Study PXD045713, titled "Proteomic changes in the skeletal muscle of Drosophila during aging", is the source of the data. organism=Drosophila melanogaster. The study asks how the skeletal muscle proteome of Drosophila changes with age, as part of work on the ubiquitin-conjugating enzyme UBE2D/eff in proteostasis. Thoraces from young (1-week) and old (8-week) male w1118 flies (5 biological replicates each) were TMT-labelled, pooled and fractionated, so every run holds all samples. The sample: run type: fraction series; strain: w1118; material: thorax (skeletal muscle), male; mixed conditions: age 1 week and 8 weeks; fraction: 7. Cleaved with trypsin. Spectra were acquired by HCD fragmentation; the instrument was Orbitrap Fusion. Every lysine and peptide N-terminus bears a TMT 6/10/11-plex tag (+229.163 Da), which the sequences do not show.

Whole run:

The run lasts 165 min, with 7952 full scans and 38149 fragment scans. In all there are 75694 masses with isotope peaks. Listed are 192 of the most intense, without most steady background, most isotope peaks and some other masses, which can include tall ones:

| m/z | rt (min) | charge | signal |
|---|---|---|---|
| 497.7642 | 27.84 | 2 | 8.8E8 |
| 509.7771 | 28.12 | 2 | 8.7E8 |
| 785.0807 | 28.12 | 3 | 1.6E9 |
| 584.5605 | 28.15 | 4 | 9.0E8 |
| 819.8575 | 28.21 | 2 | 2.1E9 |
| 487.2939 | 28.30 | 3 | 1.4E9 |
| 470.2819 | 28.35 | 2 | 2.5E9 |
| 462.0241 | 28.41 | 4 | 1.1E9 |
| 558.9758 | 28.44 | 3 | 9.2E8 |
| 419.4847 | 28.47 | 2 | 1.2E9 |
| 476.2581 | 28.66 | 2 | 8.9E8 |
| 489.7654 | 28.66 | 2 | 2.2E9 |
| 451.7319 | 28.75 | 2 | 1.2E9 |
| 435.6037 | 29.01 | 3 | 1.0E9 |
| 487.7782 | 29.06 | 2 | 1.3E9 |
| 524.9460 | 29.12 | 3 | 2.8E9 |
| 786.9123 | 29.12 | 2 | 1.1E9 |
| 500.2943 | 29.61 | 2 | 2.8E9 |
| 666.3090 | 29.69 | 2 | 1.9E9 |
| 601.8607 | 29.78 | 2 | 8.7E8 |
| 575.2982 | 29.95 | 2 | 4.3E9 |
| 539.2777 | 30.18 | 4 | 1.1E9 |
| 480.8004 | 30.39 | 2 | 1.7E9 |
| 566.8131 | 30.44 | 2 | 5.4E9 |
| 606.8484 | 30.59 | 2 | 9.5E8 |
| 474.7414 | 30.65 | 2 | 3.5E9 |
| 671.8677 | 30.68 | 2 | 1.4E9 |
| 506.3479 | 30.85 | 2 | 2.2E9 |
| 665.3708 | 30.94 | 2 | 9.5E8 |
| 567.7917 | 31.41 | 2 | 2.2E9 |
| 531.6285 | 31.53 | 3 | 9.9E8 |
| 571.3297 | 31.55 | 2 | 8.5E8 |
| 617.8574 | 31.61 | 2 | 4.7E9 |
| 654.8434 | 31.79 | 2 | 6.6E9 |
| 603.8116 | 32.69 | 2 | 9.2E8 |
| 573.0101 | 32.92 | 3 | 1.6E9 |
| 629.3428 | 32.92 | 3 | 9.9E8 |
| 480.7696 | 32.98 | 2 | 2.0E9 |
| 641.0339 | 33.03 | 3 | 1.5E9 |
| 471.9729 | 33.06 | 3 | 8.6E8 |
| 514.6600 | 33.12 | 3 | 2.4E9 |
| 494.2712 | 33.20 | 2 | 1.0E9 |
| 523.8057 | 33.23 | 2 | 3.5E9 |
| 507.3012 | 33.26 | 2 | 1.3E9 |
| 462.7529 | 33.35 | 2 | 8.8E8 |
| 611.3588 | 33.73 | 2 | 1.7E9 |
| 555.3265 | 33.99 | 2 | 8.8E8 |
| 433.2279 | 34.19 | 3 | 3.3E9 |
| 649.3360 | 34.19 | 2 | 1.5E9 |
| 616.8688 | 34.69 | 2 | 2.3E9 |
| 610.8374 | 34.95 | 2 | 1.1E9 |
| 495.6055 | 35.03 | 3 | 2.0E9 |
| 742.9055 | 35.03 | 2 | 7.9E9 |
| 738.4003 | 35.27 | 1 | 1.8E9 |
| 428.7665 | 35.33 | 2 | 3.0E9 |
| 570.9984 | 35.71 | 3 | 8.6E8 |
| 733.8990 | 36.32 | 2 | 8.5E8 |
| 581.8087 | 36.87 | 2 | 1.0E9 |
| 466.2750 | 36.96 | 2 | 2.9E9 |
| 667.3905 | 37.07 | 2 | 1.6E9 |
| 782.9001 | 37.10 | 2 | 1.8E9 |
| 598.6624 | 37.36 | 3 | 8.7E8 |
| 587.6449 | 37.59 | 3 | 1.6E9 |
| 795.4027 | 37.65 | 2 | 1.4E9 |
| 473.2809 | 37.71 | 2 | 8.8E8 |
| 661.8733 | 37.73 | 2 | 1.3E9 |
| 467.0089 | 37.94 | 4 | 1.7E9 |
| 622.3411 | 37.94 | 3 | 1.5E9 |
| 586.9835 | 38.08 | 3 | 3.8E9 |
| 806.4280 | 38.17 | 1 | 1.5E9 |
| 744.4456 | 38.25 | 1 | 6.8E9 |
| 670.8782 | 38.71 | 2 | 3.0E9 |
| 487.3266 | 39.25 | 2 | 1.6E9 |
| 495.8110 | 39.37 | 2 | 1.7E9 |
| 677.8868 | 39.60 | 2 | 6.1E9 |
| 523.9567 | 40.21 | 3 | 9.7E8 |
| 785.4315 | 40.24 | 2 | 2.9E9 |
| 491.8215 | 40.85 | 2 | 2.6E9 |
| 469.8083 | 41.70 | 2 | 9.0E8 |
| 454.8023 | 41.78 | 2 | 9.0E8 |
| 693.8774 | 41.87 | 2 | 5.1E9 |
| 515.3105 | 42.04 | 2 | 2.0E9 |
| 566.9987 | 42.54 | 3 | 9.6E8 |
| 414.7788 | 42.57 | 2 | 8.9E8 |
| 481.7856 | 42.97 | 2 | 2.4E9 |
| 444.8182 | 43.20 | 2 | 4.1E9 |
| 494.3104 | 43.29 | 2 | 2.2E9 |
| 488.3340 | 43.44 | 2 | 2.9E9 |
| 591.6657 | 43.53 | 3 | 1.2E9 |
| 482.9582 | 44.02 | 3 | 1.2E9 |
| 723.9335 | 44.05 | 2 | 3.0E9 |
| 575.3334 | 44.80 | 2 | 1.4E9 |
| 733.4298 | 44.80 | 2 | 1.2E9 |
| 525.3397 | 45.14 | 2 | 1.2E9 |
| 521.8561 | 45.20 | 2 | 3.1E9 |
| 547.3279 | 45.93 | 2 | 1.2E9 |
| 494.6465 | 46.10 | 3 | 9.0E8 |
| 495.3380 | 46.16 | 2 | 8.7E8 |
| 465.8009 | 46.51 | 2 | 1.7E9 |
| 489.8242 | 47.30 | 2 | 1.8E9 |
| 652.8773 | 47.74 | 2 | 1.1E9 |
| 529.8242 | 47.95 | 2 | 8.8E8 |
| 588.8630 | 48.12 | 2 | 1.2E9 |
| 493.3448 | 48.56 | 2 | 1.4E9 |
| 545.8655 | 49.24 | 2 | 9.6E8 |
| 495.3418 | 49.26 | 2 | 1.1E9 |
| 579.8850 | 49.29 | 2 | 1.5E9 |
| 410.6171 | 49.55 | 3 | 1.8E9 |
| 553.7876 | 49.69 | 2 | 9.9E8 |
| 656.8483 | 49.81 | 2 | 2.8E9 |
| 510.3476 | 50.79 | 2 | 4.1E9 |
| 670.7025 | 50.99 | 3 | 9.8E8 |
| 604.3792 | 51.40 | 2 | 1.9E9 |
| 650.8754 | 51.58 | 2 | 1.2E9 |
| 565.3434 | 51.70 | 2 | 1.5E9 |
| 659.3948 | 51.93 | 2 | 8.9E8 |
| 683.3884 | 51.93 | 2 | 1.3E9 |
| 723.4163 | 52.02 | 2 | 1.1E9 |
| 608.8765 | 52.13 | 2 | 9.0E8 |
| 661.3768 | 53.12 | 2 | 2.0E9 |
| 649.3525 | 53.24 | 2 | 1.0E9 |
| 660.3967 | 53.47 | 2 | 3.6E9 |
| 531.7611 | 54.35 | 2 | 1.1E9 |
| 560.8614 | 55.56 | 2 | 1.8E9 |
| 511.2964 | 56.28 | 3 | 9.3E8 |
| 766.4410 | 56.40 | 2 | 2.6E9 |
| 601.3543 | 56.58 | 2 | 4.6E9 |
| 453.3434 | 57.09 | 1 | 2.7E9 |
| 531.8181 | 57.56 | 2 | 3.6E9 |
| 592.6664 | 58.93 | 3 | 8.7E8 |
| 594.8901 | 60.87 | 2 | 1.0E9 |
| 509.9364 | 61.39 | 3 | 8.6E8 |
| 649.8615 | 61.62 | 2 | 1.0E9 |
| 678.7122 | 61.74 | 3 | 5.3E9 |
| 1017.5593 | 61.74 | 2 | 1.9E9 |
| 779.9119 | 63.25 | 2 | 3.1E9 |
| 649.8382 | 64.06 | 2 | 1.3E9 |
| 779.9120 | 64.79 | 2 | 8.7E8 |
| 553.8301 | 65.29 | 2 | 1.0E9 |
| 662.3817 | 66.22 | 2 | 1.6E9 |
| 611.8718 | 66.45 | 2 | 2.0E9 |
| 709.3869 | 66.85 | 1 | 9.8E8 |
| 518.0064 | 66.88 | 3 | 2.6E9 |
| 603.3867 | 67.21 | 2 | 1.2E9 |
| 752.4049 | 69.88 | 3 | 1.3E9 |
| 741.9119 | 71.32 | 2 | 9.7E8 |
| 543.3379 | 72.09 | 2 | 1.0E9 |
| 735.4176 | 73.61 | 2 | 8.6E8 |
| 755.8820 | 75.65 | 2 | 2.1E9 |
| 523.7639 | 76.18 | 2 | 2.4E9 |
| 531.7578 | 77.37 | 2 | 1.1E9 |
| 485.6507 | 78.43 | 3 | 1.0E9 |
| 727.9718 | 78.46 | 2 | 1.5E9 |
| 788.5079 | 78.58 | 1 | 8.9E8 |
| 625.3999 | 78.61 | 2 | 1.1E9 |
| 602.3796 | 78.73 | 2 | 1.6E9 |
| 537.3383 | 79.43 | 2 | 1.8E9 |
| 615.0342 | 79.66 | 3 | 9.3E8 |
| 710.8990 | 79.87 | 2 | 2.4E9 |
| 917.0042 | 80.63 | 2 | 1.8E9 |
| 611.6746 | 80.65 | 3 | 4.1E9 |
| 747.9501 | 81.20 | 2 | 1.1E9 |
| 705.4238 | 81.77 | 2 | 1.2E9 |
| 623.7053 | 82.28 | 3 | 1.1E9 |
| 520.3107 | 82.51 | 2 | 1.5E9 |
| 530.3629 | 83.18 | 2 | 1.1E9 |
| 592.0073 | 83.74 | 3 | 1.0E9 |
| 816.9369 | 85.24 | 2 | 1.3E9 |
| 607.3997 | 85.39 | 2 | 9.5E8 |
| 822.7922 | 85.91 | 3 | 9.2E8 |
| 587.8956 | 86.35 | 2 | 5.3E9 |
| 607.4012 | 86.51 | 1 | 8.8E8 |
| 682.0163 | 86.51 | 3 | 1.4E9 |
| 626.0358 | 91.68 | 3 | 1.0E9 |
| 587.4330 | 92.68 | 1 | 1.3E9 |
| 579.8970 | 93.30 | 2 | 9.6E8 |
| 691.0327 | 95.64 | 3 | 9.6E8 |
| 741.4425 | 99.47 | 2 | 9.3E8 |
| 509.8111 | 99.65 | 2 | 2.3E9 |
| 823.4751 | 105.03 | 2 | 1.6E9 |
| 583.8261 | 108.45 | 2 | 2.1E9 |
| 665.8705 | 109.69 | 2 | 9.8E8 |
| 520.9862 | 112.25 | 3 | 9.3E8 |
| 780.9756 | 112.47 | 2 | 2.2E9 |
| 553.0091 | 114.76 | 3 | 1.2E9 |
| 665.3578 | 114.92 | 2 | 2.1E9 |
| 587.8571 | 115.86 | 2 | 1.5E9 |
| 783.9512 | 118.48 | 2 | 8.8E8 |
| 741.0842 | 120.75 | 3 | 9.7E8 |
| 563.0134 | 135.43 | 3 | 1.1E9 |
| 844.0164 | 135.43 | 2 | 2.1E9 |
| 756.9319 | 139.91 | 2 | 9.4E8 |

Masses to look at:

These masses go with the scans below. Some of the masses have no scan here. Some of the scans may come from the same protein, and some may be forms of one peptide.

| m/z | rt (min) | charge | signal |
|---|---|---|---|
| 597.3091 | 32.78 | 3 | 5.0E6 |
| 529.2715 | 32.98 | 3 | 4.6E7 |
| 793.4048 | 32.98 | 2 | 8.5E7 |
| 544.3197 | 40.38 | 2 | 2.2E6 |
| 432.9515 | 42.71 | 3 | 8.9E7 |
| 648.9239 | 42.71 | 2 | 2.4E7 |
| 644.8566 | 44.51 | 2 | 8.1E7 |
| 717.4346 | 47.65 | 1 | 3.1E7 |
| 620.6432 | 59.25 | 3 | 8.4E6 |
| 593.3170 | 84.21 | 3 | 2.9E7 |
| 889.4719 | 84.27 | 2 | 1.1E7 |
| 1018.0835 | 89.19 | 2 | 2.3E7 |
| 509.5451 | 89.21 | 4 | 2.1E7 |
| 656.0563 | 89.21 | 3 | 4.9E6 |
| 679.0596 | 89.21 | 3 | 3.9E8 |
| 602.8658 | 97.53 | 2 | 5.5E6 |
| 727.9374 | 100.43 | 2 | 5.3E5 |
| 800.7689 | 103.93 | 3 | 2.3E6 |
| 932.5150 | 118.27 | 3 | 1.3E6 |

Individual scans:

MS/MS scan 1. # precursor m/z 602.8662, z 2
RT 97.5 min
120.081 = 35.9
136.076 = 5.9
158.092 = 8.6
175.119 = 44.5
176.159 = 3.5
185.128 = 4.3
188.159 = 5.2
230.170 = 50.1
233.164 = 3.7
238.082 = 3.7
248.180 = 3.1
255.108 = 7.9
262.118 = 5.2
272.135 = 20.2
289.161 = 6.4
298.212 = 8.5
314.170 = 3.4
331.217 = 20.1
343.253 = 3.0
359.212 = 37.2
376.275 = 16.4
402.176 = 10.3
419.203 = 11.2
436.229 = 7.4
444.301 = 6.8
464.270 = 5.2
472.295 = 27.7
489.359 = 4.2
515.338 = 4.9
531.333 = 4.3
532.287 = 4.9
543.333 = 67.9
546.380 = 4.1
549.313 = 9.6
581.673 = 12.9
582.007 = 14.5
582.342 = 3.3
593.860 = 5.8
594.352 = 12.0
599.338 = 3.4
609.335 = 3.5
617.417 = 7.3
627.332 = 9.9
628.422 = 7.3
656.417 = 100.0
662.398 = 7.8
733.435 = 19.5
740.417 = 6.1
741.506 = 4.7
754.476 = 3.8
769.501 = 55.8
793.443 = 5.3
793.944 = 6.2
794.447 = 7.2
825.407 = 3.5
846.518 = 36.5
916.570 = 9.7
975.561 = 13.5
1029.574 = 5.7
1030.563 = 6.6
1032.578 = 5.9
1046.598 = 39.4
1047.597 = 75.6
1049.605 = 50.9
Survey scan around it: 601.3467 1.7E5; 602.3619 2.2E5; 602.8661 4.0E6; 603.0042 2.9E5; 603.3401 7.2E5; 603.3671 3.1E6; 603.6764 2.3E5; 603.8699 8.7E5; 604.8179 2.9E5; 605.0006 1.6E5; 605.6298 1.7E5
Top candidate: ELALLFNR [99%]
Marked peaks: imm(F) 120.081 | y1-NH3 158.092 | y1 175.119 | internal-LA 185.128 | tag ion 230.170 | internal-FN 262.118 | y2-NH3 272.135 | y2 289.161 | internal-LAL 298.212 | a1 331.217 | b1 359.212 | y3-NH3 419.203 | y3 436.229 | a2 444.301 | b2 472.295 | a3 515.338 | y4-NH3 532.287 | b3 543.333 | y4 549.313 | precursor-H2O 2+ 593.860 | precursor-NH3 2+ 594.352 | a4 628.422 | b4 656.417 | y5 662.398 | y6 733.435 | a5 741.506 | b5 769.501 | y7 846.518 | b6 916.570

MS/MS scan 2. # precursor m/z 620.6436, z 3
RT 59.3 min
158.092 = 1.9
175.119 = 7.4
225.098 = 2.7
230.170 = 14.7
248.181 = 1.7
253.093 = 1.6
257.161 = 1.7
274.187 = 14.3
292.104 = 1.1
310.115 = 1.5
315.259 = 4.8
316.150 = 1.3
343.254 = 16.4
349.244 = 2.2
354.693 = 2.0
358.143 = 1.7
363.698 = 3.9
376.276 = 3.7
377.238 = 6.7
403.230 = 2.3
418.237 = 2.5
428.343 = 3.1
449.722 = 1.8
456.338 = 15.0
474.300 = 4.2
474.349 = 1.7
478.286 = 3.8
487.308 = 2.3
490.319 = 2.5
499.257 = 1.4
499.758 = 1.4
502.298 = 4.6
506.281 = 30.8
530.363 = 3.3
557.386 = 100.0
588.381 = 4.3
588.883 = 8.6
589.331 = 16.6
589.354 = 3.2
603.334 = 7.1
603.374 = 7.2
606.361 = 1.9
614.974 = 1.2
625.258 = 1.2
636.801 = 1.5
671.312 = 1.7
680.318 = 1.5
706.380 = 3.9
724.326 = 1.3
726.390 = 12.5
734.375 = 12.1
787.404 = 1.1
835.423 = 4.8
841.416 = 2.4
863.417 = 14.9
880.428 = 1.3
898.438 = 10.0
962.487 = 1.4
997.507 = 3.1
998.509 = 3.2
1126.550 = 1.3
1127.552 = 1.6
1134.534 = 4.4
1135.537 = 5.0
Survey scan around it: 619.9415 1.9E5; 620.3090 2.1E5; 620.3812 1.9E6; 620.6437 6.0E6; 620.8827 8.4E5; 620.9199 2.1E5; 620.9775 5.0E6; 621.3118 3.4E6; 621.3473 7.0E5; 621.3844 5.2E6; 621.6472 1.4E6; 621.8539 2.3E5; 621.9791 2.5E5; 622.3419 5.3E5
Top candidate: FEPMEVGDHSVEVR [99%]
Marked peaks: y1-NH3 158.092 | y1 175.119 | internal-HS 225.098 | tag ion 230.170 | internal-DH 253.093 | y2-NH3 257.161 | y2 274.187 | internal-GDH 310.115 | internal-SVE 316.150 | a1 349.244 | y6-H2O 2+ 354.693 | internal-EPM 358.143 | y6 2+ 363.698 | b1 377.238 | y3 403.230 | y8 2+ 449.722 | a2 478.286 | y9 2+ 499.257 | y9 2+ 13C 499.758 | y4 502.298 | b2 506.281 | y5 589.331 | b3 603.334 | precursor-NH3 3+ 614.974 | a4 706.380 | y6 726.390 | b4 734.375 | a5 835.423 | y7 841.416 | b5 863.417 | y8-H2O 880.428 | y8 898.438 | b6 962.487 | y9 997.507 | y9 13C 998.509 | y10 1126.550 | y10 13C 1127.552 | b8 1134.534 | b8 13C 1135.537

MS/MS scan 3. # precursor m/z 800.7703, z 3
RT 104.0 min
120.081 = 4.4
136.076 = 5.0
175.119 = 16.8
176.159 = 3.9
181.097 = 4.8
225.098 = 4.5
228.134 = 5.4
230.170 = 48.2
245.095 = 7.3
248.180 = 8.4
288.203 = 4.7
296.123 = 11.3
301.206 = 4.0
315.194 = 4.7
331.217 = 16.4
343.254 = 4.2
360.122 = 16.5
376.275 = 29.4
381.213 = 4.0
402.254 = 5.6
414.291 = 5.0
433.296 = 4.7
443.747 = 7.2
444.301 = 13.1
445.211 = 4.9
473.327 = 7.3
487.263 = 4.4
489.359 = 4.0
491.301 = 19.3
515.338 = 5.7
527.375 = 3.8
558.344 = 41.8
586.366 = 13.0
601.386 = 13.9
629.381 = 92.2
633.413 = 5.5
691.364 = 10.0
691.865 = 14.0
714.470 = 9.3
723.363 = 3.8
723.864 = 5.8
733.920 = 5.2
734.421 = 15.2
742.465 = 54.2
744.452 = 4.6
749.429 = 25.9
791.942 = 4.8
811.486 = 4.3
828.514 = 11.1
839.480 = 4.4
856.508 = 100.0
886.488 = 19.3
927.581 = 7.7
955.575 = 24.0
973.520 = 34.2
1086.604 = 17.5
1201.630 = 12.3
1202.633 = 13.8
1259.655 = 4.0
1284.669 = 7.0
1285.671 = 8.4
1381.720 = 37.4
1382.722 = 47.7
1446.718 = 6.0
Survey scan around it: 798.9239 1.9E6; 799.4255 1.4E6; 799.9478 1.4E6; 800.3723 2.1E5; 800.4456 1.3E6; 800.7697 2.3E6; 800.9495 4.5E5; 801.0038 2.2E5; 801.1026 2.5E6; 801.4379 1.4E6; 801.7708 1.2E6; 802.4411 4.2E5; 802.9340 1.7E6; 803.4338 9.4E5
Top candidate: TLNALNVPM[Oxidation]DISHYNALLR [99%]
Marked peaks: imm(Y) 136.076 | y1 175.119 | internal-SH 225.098 | internal-LN 228.134 | tag ion 230.170 | internal-PM[Oxidation] 245.095 | y2 288.203 | b1 331.217 | internal-PM[Oxidation]D 360.122 | y7 2+ 443.747 | b2 444.301 | y8 2+ 487.263 | b3 558.344 | y5 586.366 | a4 601.386 | b4 629.381 | y12-CH4SO 2+ 691.364 | y12-CH4SO 2+ 13C 691.865 | a5 714.470 | y12 2+ 723.363 | y12 2+ 13C 723.864 | b5 742.465 | y6 749.429 | a6 828.514 | b6-NH3 839.480 | b6 856.508 | y7 886.488 | a7 927.581 | b7 955.575 | y8 973.520 | y9 1086.604 | y10 1201.630 | y10 13C 1202.633 | y11-CH4SO 1284.669 | y11-CH4SO 13C 1285.671 | y12-CH4SO 1381.720 | y12-CH4SO 13C 1382.722

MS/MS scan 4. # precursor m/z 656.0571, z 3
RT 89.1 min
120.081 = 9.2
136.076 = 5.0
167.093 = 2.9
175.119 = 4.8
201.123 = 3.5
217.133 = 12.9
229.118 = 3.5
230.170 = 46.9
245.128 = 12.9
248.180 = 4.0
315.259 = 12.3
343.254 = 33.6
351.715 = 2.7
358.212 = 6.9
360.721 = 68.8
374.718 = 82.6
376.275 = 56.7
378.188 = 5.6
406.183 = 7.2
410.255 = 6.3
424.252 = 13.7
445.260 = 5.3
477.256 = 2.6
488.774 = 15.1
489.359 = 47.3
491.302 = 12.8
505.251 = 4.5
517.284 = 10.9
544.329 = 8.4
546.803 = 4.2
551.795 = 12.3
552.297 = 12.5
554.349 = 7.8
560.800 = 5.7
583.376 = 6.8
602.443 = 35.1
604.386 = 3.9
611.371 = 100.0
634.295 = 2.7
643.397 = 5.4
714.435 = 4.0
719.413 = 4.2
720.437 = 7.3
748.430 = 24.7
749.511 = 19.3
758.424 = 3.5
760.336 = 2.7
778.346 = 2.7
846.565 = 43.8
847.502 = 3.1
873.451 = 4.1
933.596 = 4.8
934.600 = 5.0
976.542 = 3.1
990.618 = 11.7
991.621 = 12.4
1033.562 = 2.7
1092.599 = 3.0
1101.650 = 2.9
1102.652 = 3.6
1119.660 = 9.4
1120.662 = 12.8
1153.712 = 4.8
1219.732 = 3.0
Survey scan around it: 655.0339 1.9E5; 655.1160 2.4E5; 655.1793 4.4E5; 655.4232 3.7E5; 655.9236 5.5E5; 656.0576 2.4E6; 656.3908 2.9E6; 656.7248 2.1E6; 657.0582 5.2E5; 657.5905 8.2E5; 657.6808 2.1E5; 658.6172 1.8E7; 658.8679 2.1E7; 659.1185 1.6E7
Top candidate: LPGGGHVEGSPFLLK [99%]
Marked peaks: imm(F) 120.081 | internal-VE-CO 201.123 | internal-PF-CO 217.133 | internal-VE 229.118 | tag ion 230.170 | internal-PF 245.128 | a1 315.259 | b1 343.254 | internal-PFL 358.212 | b6 2+ 374.718 | y1 376.275 | internal-PGGGH 406.183 | b7 2+ 424.252 | b8 2+ 488.774 | y2 489.359 | internal-PGGGHV 505.251 | b9 2+ 517.284 | b10-H2O 2+ 551.795 | b10-H2O 2+ 13C 552.297 | b4 554.349 | b10 2+ 560.800 | a5 583.376 | y3 602.443 | b5 611.371 | a6 720.437 | b6 748.430 | y4 749.511 | y5 846.565 | b7 847.502 | y6 933.596 | y6 13C 934.600 | b8 976.542 | y7 990.618 | y7 13C 991.621 | b9 1033.562 | y8-H2O 1101.650 | y8-H2O 13C 1102.652 | y8 1119.660 | y8 13C 1120.662

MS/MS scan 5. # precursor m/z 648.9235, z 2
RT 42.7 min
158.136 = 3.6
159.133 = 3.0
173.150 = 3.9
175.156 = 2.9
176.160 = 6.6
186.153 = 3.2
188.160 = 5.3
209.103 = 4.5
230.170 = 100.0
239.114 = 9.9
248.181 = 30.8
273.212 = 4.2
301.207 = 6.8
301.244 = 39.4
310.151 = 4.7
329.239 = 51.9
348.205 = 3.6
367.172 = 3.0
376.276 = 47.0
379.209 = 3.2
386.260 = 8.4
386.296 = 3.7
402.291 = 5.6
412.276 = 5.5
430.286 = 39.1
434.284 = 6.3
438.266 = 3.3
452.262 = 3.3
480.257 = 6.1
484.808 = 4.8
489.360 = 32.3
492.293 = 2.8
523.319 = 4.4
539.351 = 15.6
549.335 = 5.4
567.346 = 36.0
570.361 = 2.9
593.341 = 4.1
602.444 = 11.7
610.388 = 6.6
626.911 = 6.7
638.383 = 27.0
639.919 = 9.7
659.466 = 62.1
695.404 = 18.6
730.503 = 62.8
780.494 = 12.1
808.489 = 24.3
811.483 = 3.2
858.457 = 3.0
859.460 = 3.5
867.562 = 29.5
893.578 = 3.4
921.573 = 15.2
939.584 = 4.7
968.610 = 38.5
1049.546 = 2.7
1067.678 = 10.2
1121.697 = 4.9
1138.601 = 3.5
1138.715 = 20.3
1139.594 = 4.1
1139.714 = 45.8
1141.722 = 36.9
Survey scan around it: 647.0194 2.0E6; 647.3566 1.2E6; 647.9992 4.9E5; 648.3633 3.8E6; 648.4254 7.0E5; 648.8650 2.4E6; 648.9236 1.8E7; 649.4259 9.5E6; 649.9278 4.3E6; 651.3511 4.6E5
Top candidate: VTHAGLLK [99%]
Marked peaks: internal-HA 209.103 | tag ion 230.170 | internal-TH 239.114 | a1 301.244 | internal-THA 310.151 | b1 329.239 | b5 2+ 348.205 | internal-THAG 367.172 | y1 376.276 | internal-HAGL 379.209 | a2 402.291 | b2-H2O 412.276 | b2 430.286 | y6 2+ 434.284 | y7 2+ 484.808 | y2 489.360 | a3 539.351 | b3-H2O 549.335 | b3 567.346 | y3 602.444 | a4 610.388 | b4 638.383 | precursor-H2O 2+ 639.919 | y4 659.466 | b5 695.404 | y5 730.503 | a6 780.494 | b6 808.489 | y6 867.562 | a7 893.578 | b7 921.573 | y7 968.610

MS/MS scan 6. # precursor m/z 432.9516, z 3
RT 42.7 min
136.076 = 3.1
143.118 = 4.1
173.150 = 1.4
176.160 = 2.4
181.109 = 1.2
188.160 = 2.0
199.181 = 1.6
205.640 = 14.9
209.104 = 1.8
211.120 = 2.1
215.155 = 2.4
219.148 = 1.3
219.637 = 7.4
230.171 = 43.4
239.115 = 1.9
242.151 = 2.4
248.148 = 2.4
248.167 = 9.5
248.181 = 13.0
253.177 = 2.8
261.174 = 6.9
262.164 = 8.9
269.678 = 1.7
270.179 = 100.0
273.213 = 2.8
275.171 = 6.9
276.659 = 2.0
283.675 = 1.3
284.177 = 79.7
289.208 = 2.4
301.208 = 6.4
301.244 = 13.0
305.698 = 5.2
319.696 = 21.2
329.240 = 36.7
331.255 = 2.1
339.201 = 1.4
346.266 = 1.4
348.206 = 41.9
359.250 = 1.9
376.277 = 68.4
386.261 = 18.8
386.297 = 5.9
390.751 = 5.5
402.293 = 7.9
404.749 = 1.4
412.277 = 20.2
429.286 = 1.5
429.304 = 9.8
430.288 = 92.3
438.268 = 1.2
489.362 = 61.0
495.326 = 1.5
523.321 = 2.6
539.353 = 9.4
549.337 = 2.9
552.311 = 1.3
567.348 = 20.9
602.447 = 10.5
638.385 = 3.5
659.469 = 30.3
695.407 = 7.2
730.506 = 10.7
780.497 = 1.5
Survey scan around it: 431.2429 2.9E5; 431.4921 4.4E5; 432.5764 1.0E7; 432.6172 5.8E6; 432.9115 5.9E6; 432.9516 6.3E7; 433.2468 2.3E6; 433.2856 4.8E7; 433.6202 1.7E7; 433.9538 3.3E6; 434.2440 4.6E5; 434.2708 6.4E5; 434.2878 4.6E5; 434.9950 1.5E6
The same neutral mass as scan 5, in a different charge state and at about the same time. The peaks in common include that scan's b4, b5, b5 2+, y1, y2, y3, y4 and y5.
Top candidate: VTHAGLLK [99%]
Marked peaks: internal-HA-CO 181.109 | internal-HA 209.104 | internal-TH-CO 211.120 | tag ion 230.171 | internal-TH 239.115 | internal-AGL 242.151 | b3-H2O 2+ 275.171 | b3 2+ 284.177 | a1 301.244 | b4 2+ 319.696 | b1 329.240 | b5-H2O 2+ 339.201 | b5 2+ 348.206 | y1-NH3 359.250 | y1 376.277 | a2 402.293 | b6 2+ 404.749 | b2-H2O 412.277 | b2 430.288 | y2 489.362 | a3 539.353 | b3-H2O 549.337 | b3 567.348 | y3 602.447 | b4 638.385 | y4 659.469 | b5 695.407 | y5 730.506

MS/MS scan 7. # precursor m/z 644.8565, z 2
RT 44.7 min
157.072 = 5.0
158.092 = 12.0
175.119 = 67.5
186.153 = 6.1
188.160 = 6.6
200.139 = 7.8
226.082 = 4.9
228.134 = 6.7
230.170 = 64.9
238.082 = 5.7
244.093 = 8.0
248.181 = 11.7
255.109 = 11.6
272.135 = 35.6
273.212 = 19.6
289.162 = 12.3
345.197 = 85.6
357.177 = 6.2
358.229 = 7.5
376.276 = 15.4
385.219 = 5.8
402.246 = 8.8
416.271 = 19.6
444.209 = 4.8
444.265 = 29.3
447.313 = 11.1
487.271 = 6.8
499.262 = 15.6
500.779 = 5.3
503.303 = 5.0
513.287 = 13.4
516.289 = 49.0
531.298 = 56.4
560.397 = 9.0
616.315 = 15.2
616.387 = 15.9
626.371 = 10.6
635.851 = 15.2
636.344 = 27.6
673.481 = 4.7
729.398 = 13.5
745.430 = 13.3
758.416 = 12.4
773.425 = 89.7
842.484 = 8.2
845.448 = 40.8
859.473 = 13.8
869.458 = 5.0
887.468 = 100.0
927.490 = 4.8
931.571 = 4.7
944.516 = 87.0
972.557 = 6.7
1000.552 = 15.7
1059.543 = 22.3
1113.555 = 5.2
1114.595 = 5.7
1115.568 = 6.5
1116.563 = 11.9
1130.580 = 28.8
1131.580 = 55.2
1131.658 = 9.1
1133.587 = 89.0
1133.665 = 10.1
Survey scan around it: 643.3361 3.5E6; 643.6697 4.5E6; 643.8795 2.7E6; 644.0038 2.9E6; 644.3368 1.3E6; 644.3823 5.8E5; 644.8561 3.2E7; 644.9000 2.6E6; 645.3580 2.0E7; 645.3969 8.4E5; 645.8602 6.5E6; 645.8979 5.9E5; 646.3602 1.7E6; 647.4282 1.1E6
Top candidate: DVSLENINR [99%]
Marked peaks: y1-NH3 158.092 | y1 175.119 | internal-NI-CO 200.139 | internal-EN-H2O 226.082 | internal-NI 228.134 | tag ion 230.170 | internal-EN 244.093 | y2-NH3 272.135 | y2 289.162 | b1 345.197 | internal-LEN 357.177 | y3-NH3 385.219 | y3 402.246 | a2 416.271 | internal-SLEN 444.209 | b2 444.265 | y4-NH3 499.262 | a3 503.303 | b3-H2O 513.287 | y4 516.289 | b3 531.298 | b4-H2O 626.371 | precursor-H2O 2+ 635.851 | precursor-NH3 2+ 636.344 | a5 745.430 | y6 758.416 | b5 773.425 | y7 845.448 | a6 859.473 | b6-H2O 869.458 | b6 887.468 | y8-NH3 927.490 | y8 944.516 | a7 972.557 | b7 1000.552 | b8 1114.595

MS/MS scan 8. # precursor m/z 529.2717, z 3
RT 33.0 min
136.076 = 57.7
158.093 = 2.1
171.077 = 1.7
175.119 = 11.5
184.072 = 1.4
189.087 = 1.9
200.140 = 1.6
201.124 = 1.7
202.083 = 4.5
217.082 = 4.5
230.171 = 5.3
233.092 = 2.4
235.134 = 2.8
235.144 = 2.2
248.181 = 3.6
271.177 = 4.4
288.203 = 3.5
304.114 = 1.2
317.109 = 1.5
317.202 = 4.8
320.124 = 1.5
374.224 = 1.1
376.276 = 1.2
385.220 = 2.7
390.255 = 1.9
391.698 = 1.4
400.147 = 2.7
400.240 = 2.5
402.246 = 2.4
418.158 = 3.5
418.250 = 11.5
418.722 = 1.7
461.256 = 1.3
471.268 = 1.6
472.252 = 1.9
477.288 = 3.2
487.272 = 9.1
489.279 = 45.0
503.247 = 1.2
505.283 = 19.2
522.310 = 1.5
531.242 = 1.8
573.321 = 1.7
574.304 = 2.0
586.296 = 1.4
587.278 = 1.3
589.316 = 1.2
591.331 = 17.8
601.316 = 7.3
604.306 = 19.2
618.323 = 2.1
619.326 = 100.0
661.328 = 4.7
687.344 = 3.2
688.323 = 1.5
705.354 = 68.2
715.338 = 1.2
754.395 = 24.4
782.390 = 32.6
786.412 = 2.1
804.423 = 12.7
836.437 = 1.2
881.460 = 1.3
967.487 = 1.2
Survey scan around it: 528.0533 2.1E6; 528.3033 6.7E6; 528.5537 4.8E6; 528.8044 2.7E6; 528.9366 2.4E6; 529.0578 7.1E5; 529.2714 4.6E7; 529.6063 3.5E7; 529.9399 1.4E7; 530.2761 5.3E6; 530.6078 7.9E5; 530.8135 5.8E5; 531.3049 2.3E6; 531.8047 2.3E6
Top candidate: STSNYVTDSNIR [99%]
Marked peaks: imm(Y) 136.076 | y1-NH3 158.093 | internal-TS-H2O 171.077 | y1 175.119 | internal-SN-H2O 184.072 | internal-TS 189.087 | internal-VT 201.124 | internal-SN 202.083 | internal-TD 217.082 | tag ion 230.171 | y2-NH3 271.177 | y2 288.203 | internal-TDS 304.114 | internal-DSN 317.109 | b1 317.202 | y3-NH3 385.220 | a2 390.255 | b2-H2O 400.240 | y3 402.246 | internal-TDSN 418.158 | b2 418.250 | y4-H2O 471.268 | y4-NH3 472.252 | a3 477.288 | b3-H2O 487.272 | y4 489.279 | b3 505.283 | y5-H2O 586.296 | y5-NH3 587.278 | a4 591.331 | b4-H2O 601.316 | y5 604.306 | b4 619.326 | y6-H2O 687.344 | y6-NH3 688.323 | y6 705.354 | a5 754.395 | b5 782.390 | y7-H2O 786.412 | y7 804.423 | b6 881.460 | y8 967.487

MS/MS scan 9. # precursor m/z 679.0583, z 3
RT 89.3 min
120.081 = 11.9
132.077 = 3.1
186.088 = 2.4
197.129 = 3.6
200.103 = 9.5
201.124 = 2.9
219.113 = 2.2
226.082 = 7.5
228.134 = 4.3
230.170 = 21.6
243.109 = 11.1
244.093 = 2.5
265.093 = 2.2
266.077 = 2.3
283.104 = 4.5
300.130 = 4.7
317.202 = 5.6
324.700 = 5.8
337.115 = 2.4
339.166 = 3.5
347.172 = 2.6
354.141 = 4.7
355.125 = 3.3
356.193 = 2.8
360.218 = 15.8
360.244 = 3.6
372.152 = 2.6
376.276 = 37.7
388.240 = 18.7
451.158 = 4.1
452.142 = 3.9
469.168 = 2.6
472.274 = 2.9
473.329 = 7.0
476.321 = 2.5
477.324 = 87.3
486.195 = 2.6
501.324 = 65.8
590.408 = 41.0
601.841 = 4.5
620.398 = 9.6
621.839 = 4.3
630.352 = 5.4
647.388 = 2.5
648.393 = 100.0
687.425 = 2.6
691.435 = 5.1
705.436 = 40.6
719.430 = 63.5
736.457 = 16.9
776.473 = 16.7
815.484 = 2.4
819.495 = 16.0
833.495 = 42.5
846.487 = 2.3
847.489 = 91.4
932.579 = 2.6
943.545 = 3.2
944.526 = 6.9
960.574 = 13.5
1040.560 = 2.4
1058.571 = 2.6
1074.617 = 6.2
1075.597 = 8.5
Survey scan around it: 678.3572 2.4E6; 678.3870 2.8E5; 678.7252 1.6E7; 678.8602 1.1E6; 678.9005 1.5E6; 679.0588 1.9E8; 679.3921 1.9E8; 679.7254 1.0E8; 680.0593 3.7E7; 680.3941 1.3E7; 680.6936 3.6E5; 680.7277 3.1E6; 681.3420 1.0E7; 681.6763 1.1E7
Top candidate: SALFAQINQGADITK [99%]
Marked peaks: imm(F) 120.081 | internal-QG 186.088 | internal-AQ 200.103 | internal-FA 219.113 | internal-IN 228.134 | tag ion 230.170 | internal-NQ 243.109 | internal-GAD 244.093 | internal-NQG 300.130 | b1 317.202 | internal-FAQ 347.172 | internal-QIN 356.193 | a2 360.244 | internal-QGAD 372.152 | y1 376.276 | b2 388.240 | y7-H2O 2+ 472.274 | a3 473.329 | y2 477.324 | b3 501.324 | y3 590.408 | a4 620.398 | b4 648.393 | y4-H2O 687.425 | a5 691.435 | y4 705.436 | b5 719.430 | y5 776.473 | y6-H2O 815.484 | a6 819.495 | y6 833.495 | b6 847.489 | a7 932.579 | b7-NH3 943.545 | y7-NH3 944.526 | b7 960.574 | y8-NH3 1058.571 | b8 1074.617 | y8 1075.597

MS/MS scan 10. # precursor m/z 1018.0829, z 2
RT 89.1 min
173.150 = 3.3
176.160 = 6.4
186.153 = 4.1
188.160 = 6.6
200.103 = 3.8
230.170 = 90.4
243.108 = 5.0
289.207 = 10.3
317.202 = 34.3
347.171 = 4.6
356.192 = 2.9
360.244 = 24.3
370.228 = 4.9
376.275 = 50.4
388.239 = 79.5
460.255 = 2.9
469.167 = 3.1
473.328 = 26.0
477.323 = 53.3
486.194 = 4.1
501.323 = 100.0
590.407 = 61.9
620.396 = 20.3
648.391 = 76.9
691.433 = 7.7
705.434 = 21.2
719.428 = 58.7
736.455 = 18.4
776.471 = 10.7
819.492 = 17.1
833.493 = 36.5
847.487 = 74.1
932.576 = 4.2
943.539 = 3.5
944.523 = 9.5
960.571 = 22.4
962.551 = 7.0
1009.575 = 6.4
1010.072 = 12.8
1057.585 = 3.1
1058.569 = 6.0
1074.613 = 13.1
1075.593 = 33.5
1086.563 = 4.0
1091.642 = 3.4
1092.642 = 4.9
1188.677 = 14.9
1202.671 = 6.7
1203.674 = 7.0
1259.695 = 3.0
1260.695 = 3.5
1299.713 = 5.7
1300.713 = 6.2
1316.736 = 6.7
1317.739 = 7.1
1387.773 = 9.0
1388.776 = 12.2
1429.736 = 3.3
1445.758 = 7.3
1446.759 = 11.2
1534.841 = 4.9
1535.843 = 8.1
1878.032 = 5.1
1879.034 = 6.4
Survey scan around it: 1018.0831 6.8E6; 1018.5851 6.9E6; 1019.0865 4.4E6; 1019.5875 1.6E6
The same neutral mass as scan 9, at another charge and at about the same time. Recurring here: scan 9's b8, y1, y2, y3, y4, y5, y6 and y8.
Top candidate: SALFAQINQGADITK [99%]
Marked peaks: internal-AQ 200.103 | tag ion 230.170 | internal-NQ 243.108 | a1 289.207 | b1 317.202 | internal-FAQ 347.171 | internal-QIN 356.192 | a2 360.244 | b2-H2O 370.228 | y1 376.275 | b2 388.239 | internal-LFAQ 460.255 | a3 473.328 | y2 477.323 | b3 501.323 | y3 590.407 | a4 620.396 | b4 648.391 | a5 691.433 | y4 705.434 | b5 719.428 | y5 776.471 | a6 819.492 | y6 833.493 | b6 847.487 | a7 932.576 | b7-NH3 943.539 | y7-NH3 944.523 | b7 960.571 | precursor-NH3 2+ 1009.575 | precursor-NH3 2+ 13C 1010.072 | b8-NH3 1057.585 | y8-NH3 1058.569 | b8 1074.613 | y8 1075.593 | y9 1188.677 | b9 1202.671 | b9 13C 1203.674 | b10 1259.695 | b10 13C 1260.695 | y10-NH3 1299.713 | y10-NH3 13C 1300.713 | y10 1316.736 | y10 13C 1317.739 | y11 1387.773 | y11 13C 1388.776 | b12 1445.758 | b12 13C 1446.759 | y12 1534.841 | y12 13C 1535.843

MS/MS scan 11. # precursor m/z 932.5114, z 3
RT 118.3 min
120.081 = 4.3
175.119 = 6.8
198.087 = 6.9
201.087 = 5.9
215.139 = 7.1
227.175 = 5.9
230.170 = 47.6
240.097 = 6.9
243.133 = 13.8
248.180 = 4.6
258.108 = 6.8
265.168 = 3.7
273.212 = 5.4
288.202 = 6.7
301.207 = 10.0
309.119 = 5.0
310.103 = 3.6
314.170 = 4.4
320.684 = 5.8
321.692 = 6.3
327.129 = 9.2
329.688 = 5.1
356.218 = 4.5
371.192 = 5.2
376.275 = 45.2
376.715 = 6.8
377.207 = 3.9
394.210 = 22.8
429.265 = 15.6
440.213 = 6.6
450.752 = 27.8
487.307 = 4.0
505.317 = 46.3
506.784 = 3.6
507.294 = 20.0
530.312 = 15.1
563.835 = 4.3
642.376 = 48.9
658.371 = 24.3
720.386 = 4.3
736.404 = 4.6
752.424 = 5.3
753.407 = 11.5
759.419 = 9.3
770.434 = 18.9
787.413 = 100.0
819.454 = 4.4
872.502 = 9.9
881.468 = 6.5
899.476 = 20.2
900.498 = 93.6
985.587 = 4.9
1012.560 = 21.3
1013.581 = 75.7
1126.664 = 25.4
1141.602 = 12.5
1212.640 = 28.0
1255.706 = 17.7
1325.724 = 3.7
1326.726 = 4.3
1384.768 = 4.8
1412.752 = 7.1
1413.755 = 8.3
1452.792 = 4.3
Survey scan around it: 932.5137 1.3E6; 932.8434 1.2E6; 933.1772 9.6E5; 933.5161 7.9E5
Top candidate: AQTQELLLEQSIAELEQHEK [99%]
Marked peaks: internal-AE 201.087 | internal-EL-CO 215.139 | internal-LL 227.175 | tag ion 230.170 | internal-QE-H2O 240.097 | internal-EL 243.133 | internal-QE 258.108 | a1 273.212 | b1 301.207 | internal-IAE 314.170 | y3 2+ 321.692 | internal-ELL 356.218 | internal-QEL 371.192 | y1 376.275 | y4-H2O 2+ 376.715 | y4-NH3 2+ 377.207 | b2 429.265 | y2-H2O 487.307 | y2 505.317 | y6 2+ 506.784 | b3 530.312 | y3 642.376 | b4 658.371 | y4-H2O 752.424 | y4-NH3 753.407 | a5 759.419 | y4 770.434 | b5 787.413 | a6 872.502 | y5-H2O 881.468 | y5 899.476 | b6 900.498 | a7 985.587 | y6 1012.560 | b7 1013.581 | b8 1126.664 | y7 1141.602 | y8 1212.640 | b9 1255.706 | y9 1325.724 | y9 13C 1326.726 | y10 1412.752 | y10 13C 1413.755 | b11-H2O 1452.792

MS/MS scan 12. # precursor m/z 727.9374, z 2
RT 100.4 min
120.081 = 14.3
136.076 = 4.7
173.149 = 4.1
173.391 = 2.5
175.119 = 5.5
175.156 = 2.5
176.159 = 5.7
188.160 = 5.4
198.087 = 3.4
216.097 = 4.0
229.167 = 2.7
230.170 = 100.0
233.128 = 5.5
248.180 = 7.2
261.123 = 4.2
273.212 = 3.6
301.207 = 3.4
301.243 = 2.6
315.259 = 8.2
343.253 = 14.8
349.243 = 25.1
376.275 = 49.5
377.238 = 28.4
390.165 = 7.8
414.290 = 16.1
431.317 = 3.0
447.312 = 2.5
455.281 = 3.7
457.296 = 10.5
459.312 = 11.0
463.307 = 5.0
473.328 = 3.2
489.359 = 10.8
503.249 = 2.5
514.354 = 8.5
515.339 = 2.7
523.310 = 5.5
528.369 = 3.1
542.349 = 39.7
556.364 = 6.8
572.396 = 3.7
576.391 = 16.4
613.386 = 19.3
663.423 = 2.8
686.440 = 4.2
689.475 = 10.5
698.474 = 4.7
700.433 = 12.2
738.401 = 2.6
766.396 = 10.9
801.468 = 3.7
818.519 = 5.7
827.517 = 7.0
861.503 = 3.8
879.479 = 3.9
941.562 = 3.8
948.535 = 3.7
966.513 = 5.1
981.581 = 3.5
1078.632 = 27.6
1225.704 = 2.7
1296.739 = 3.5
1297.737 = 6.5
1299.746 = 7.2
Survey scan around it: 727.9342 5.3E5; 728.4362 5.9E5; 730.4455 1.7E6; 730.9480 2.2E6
Top candidate: FPYELSIK [99%]
Marked peaks: imm(F) 120.081 | imm(Y) 136.076 | tag ion 230.170 | a1 349.243 | y1 376.275 | b1 377.238 | internal-PYE 390.165 | y2 489.359 | internal-PYEL 503.249 | y3 576.391 | y4 689.475 | a4 738.401 | b4 766.396 | y5 818.519 | b5 879.479 | b6 966.513 | y6 981.581 | y7 1078.632

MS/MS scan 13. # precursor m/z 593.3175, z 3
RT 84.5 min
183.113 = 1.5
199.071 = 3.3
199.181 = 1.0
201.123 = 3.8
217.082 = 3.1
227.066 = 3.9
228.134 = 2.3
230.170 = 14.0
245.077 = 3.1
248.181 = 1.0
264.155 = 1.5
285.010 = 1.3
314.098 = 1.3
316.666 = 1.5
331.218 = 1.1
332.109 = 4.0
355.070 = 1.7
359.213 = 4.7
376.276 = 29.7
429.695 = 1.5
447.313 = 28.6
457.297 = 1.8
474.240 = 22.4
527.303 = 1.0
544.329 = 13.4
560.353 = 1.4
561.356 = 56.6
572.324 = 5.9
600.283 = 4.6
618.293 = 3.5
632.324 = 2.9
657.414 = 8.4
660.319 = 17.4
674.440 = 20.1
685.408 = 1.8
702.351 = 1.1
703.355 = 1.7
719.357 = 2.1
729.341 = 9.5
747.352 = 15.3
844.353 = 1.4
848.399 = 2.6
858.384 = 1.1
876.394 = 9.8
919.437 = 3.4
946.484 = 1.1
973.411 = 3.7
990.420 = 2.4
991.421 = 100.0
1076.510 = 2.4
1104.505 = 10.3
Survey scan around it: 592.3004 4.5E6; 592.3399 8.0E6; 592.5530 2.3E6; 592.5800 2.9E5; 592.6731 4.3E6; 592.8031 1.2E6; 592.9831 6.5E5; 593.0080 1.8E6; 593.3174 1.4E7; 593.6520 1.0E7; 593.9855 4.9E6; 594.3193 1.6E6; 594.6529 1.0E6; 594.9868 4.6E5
Top candidate: EDWSEDILNAK [99%]
Marked peaks: internal-SE-H2O 199.071 | internal-SE 217.082 | internal-ED-H2O 227.066 | internal-LN 228.134 | tag ion 230.170 | internal-ED 245.077 | internal-SED-H2O 314.098 | a1 331.218 | internal-SED 332.109 | b1 359.213 | y1 376.276 | y2 447.313 | b2 474.240 | y3-NH3 544.329 | y3 561.356 | a3 632.324 | y4-NH3 657.414 | b3 660.319 | y4 674.440 | a4 719.357 | b4-H2O 729.341 | b4 747.352 | a5 848.399 | b5-H2O 858.384 | b5 876.394 | b6-H2O 973.411 | b6 991.421 | a7 1076.510 | b7 1104.505

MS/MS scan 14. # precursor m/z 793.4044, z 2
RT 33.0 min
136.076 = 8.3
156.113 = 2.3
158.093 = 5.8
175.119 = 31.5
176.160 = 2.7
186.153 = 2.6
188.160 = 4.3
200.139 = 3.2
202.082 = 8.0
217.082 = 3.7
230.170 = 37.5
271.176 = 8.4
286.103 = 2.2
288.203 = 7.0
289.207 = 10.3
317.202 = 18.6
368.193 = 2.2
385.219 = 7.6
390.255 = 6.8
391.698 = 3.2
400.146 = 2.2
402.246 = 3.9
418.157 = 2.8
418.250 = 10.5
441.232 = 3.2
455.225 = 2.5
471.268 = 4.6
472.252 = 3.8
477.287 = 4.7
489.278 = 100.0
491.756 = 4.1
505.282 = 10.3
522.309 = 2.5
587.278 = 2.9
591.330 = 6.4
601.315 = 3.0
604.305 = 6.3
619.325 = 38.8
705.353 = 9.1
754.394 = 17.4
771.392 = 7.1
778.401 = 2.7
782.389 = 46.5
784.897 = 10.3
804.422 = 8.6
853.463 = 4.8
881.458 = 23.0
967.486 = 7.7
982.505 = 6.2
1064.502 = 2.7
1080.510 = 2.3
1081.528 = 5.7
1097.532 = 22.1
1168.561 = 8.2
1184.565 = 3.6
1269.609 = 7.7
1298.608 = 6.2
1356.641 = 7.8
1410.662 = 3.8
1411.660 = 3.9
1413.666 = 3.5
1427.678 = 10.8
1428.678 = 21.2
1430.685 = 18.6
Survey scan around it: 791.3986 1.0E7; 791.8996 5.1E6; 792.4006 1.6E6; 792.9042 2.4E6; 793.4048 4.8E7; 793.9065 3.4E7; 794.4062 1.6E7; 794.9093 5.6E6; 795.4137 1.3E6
Same neutral mass as scan 8, in a different charge state and at about the same time. Shared peaks include scan 8's y1, y2, y3, y4, y5, y6, y7 and y8.
Top candidate: STSNYVTDSNIR [99%]
Marked peaks: imm(Y) 136.076 | y1-NH3 158.093 | y1 175.119 | internal-SN 202.082 | internal-TD 217.082 | tag ion 230.170 | y2-NH3 271.176 | y2 288.203 | a1 289.207 | b1 317.202 | y3-NH3 385.219 | a2 390.255 | y3 402.246 | internal-TDSN 418.157 | b2 418.250 | y4-H2O 471.268 | y4-NH3 472.252 | a3 477.287 | y4 489.278 | b3 505.282 | y5-NH3 587.278 | a4 591.330 | b4-H2O 601.315 | y5 604.305 | b4 619.325 | y6 705.353 | a5 754.394 | b5 782.389 | precursor-NH3 2+ 784.897 | y7 804.422 | a6 853.463 | b6 881.458 | y8 967.486 | b7 982.505 | y9-NH3 1064.502 | b8-NH3 1080.510 | y9 1081.528 | b8 1097.532 | y10 1168.561 | b9 1184.565 | y11 1269.609 | b10 1298.608

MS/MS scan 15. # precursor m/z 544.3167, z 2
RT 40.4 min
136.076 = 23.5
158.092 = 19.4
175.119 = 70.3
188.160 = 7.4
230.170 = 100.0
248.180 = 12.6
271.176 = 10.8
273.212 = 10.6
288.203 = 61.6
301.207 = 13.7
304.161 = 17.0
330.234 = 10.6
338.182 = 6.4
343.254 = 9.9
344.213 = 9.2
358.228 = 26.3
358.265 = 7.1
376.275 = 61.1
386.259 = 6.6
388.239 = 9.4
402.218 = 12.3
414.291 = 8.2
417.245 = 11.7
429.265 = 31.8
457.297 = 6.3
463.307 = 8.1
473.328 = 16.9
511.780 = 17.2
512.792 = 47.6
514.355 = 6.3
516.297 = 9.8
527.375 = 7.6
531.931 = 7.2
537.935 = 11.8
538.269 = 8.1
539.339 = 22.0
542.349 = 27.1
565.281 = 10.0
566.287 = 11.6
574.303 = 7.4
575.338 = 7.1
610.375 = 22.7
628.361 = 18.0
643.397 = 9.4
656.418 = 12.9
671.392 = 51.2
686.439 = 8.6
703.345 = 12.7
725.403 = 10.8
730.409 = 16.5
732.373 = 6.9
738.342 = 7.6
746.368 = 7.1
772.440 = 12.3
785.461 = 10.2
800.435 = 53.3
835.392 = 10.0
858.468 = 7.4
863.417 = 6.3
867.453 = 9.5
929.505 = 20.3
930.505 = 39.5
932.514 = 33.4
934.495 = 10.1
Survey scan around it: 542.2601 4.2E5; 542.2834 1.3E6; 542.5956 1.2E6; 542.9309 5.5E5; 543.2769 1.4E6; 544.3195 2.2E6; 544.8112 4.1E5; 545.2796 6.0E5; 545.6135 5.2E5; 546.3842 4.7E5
Top candidate: QALEELR [98%]
Marked peaks: y1-NH3 158.092 | y1 175.119 | tag ion 230.170 | y2-NH3 271.176 | y2 288.203 | a1 330.234 | b1 358.228 | y3 417.245 | b2 429.265 | a3 514.355 | b3 542.349 | a4 643.397 | b4 671.392 | y6 730.409 | a5 772.440 | b5 800.435

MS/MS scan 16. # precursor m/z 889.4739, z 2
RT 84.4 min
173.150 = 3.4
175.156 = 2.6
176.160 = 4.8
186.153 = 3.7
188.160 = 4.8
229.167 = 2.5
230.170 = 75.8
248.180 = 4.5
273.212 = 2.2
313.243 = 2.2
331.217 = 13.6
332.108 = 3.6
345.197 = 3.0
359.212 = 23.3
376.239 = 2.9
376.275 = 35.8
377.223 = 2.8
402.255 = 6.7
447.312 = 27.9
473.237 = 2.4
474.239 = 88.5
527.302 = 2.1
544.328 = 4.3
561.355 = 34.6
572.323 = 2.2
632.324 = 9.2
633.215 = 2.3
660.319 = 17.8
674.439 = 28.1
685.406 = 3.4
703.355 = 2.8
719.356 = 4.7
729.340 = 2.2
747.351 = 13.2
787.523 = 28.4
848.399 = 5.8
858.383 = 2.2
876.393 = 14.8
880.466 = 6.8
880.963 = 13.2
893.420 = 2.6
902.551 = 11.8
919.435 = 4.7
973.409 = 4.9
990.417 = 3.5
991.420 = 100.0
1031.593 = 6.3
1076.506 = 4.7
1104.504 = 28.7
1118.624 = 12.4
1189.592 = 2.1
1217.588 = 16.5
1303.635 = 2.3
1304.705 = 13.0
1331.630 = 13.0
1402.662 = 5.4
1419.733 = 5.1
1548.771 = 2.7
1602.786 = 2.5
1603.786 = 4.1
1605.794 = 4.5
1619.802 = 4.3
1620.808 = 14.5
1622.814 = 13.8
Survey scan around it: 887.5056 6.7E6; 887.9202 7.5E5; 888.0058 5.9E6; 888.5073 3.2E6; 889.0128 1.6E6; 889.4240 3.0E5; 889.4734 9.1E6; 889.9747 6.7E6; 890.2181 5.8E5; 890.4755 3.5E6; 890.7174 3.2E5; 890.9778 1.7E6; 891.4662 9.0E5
The same neutral mass as scan 13, at another charge and at about the same time. Shared peaks include that scan's b4, b5, b6, b7, y1, y2, y3 and y4.
Top candidate: EDWSEDILNAK [99%]
Marked peaks: tag ion 230.170 | a1 331.217 | internal-SED 332.108 | b1 359.212 | y1 376.275 | y2 447.312 | b2 474.239 | y3-NH3 544.328 | y3 561.355 | a3 632.324 | b3 660.319 | y4 674.439 | a4 719.356 | b4-H2O 729.340 | b4 747.351 | y5 787.523 | a5 848.399 | b5-H2O 858.383 | b5 876.393 | precursor-H2O 2+ 880.466 | precursor-NH3 2+ 880.963 | y6 902.551 | b6-H2O 973.409 | b6 991.420 | y7 1031.593 | a7 1076.506 | b7 1104.504 | y8 1118.624 | a8 1189.592 | b8 1217.588 | a9 1303.635 | y9 1304.705 | b9 1331.630 | b10 1402.662 | y10 1419.733

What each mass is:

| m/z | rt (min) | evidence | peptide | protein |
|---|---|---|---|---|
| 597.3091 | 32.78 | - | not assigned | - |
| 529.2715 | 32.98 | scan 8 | STSNYVTDSNIR | jbug |
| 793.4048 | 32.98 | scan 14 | STSNYVTDSNIR | jbug |
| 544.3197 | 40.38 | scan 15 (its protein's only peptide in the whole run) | QALEELR | Rrp6 (rests on one peptide) |
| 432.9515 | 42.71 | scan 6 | VTHAGLLK | jbug |
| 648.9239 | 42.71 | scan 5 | VTHAGLLK | jbug |
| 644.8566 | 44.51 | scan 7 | DVSLENINR | bsf |
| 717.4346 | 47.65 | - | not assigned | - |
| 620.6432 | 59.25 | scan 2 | FEPMEVGDHSVEVR | jbug |
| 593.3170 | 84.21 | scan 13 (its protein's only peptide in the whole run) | EDWSEDILNAK | Mtap (rests on one peptide) |
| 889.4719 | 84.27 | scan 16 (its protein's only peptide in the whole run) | EDWSEDILNAK | Mtap (rests on one peptide) |
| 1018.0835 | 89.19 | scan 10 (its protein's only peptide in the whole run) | SALFAQINQGADITK | capt (rests on one peptide) |
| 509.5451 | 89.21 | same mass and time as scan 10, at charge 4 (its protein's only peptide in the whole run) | SALFAQINQGADITK | capt (rests on one peptide) |
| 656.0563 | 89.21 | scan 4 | LPGGGHVEGSPFLLK | jbug |
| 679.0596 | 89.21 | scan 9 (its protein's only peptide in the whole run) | SALFAQINQGADITK | capt (rests on one peptide) |
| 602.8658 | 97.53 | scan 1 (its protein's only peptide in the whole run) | ELALLFNR | SREBP (rests on one peptide) |
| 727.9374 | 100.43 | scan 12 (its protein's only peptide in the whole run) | FPYELSIK | Ltn1 (rests on one peptide) |
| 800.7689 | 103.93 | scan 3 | TLNALNVPM[Oxidation]DISHYNALLR | bsf |
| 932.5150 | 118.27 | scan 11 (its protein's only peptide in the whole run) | AQTQELLLEQSIAELEQHEK | Klp64D (rests on one peptide) |

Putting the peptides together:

- Scans 2, 4, 5, 6, 8 and 14: 4 peptides of Jitterbug, isoform N (jbug, A0A0B4KFF9). These scans cover residues 11-18, 928-939 and 1805-1833 of its 2990 residues.
- Scans 3 and 7: 2 peptides of Leucine-rich PPR motif-containing protein, mitochondrial (bsf, Q9VJ86). These scans cover residues 130-148 and 1344-1352 of its 1412 residues.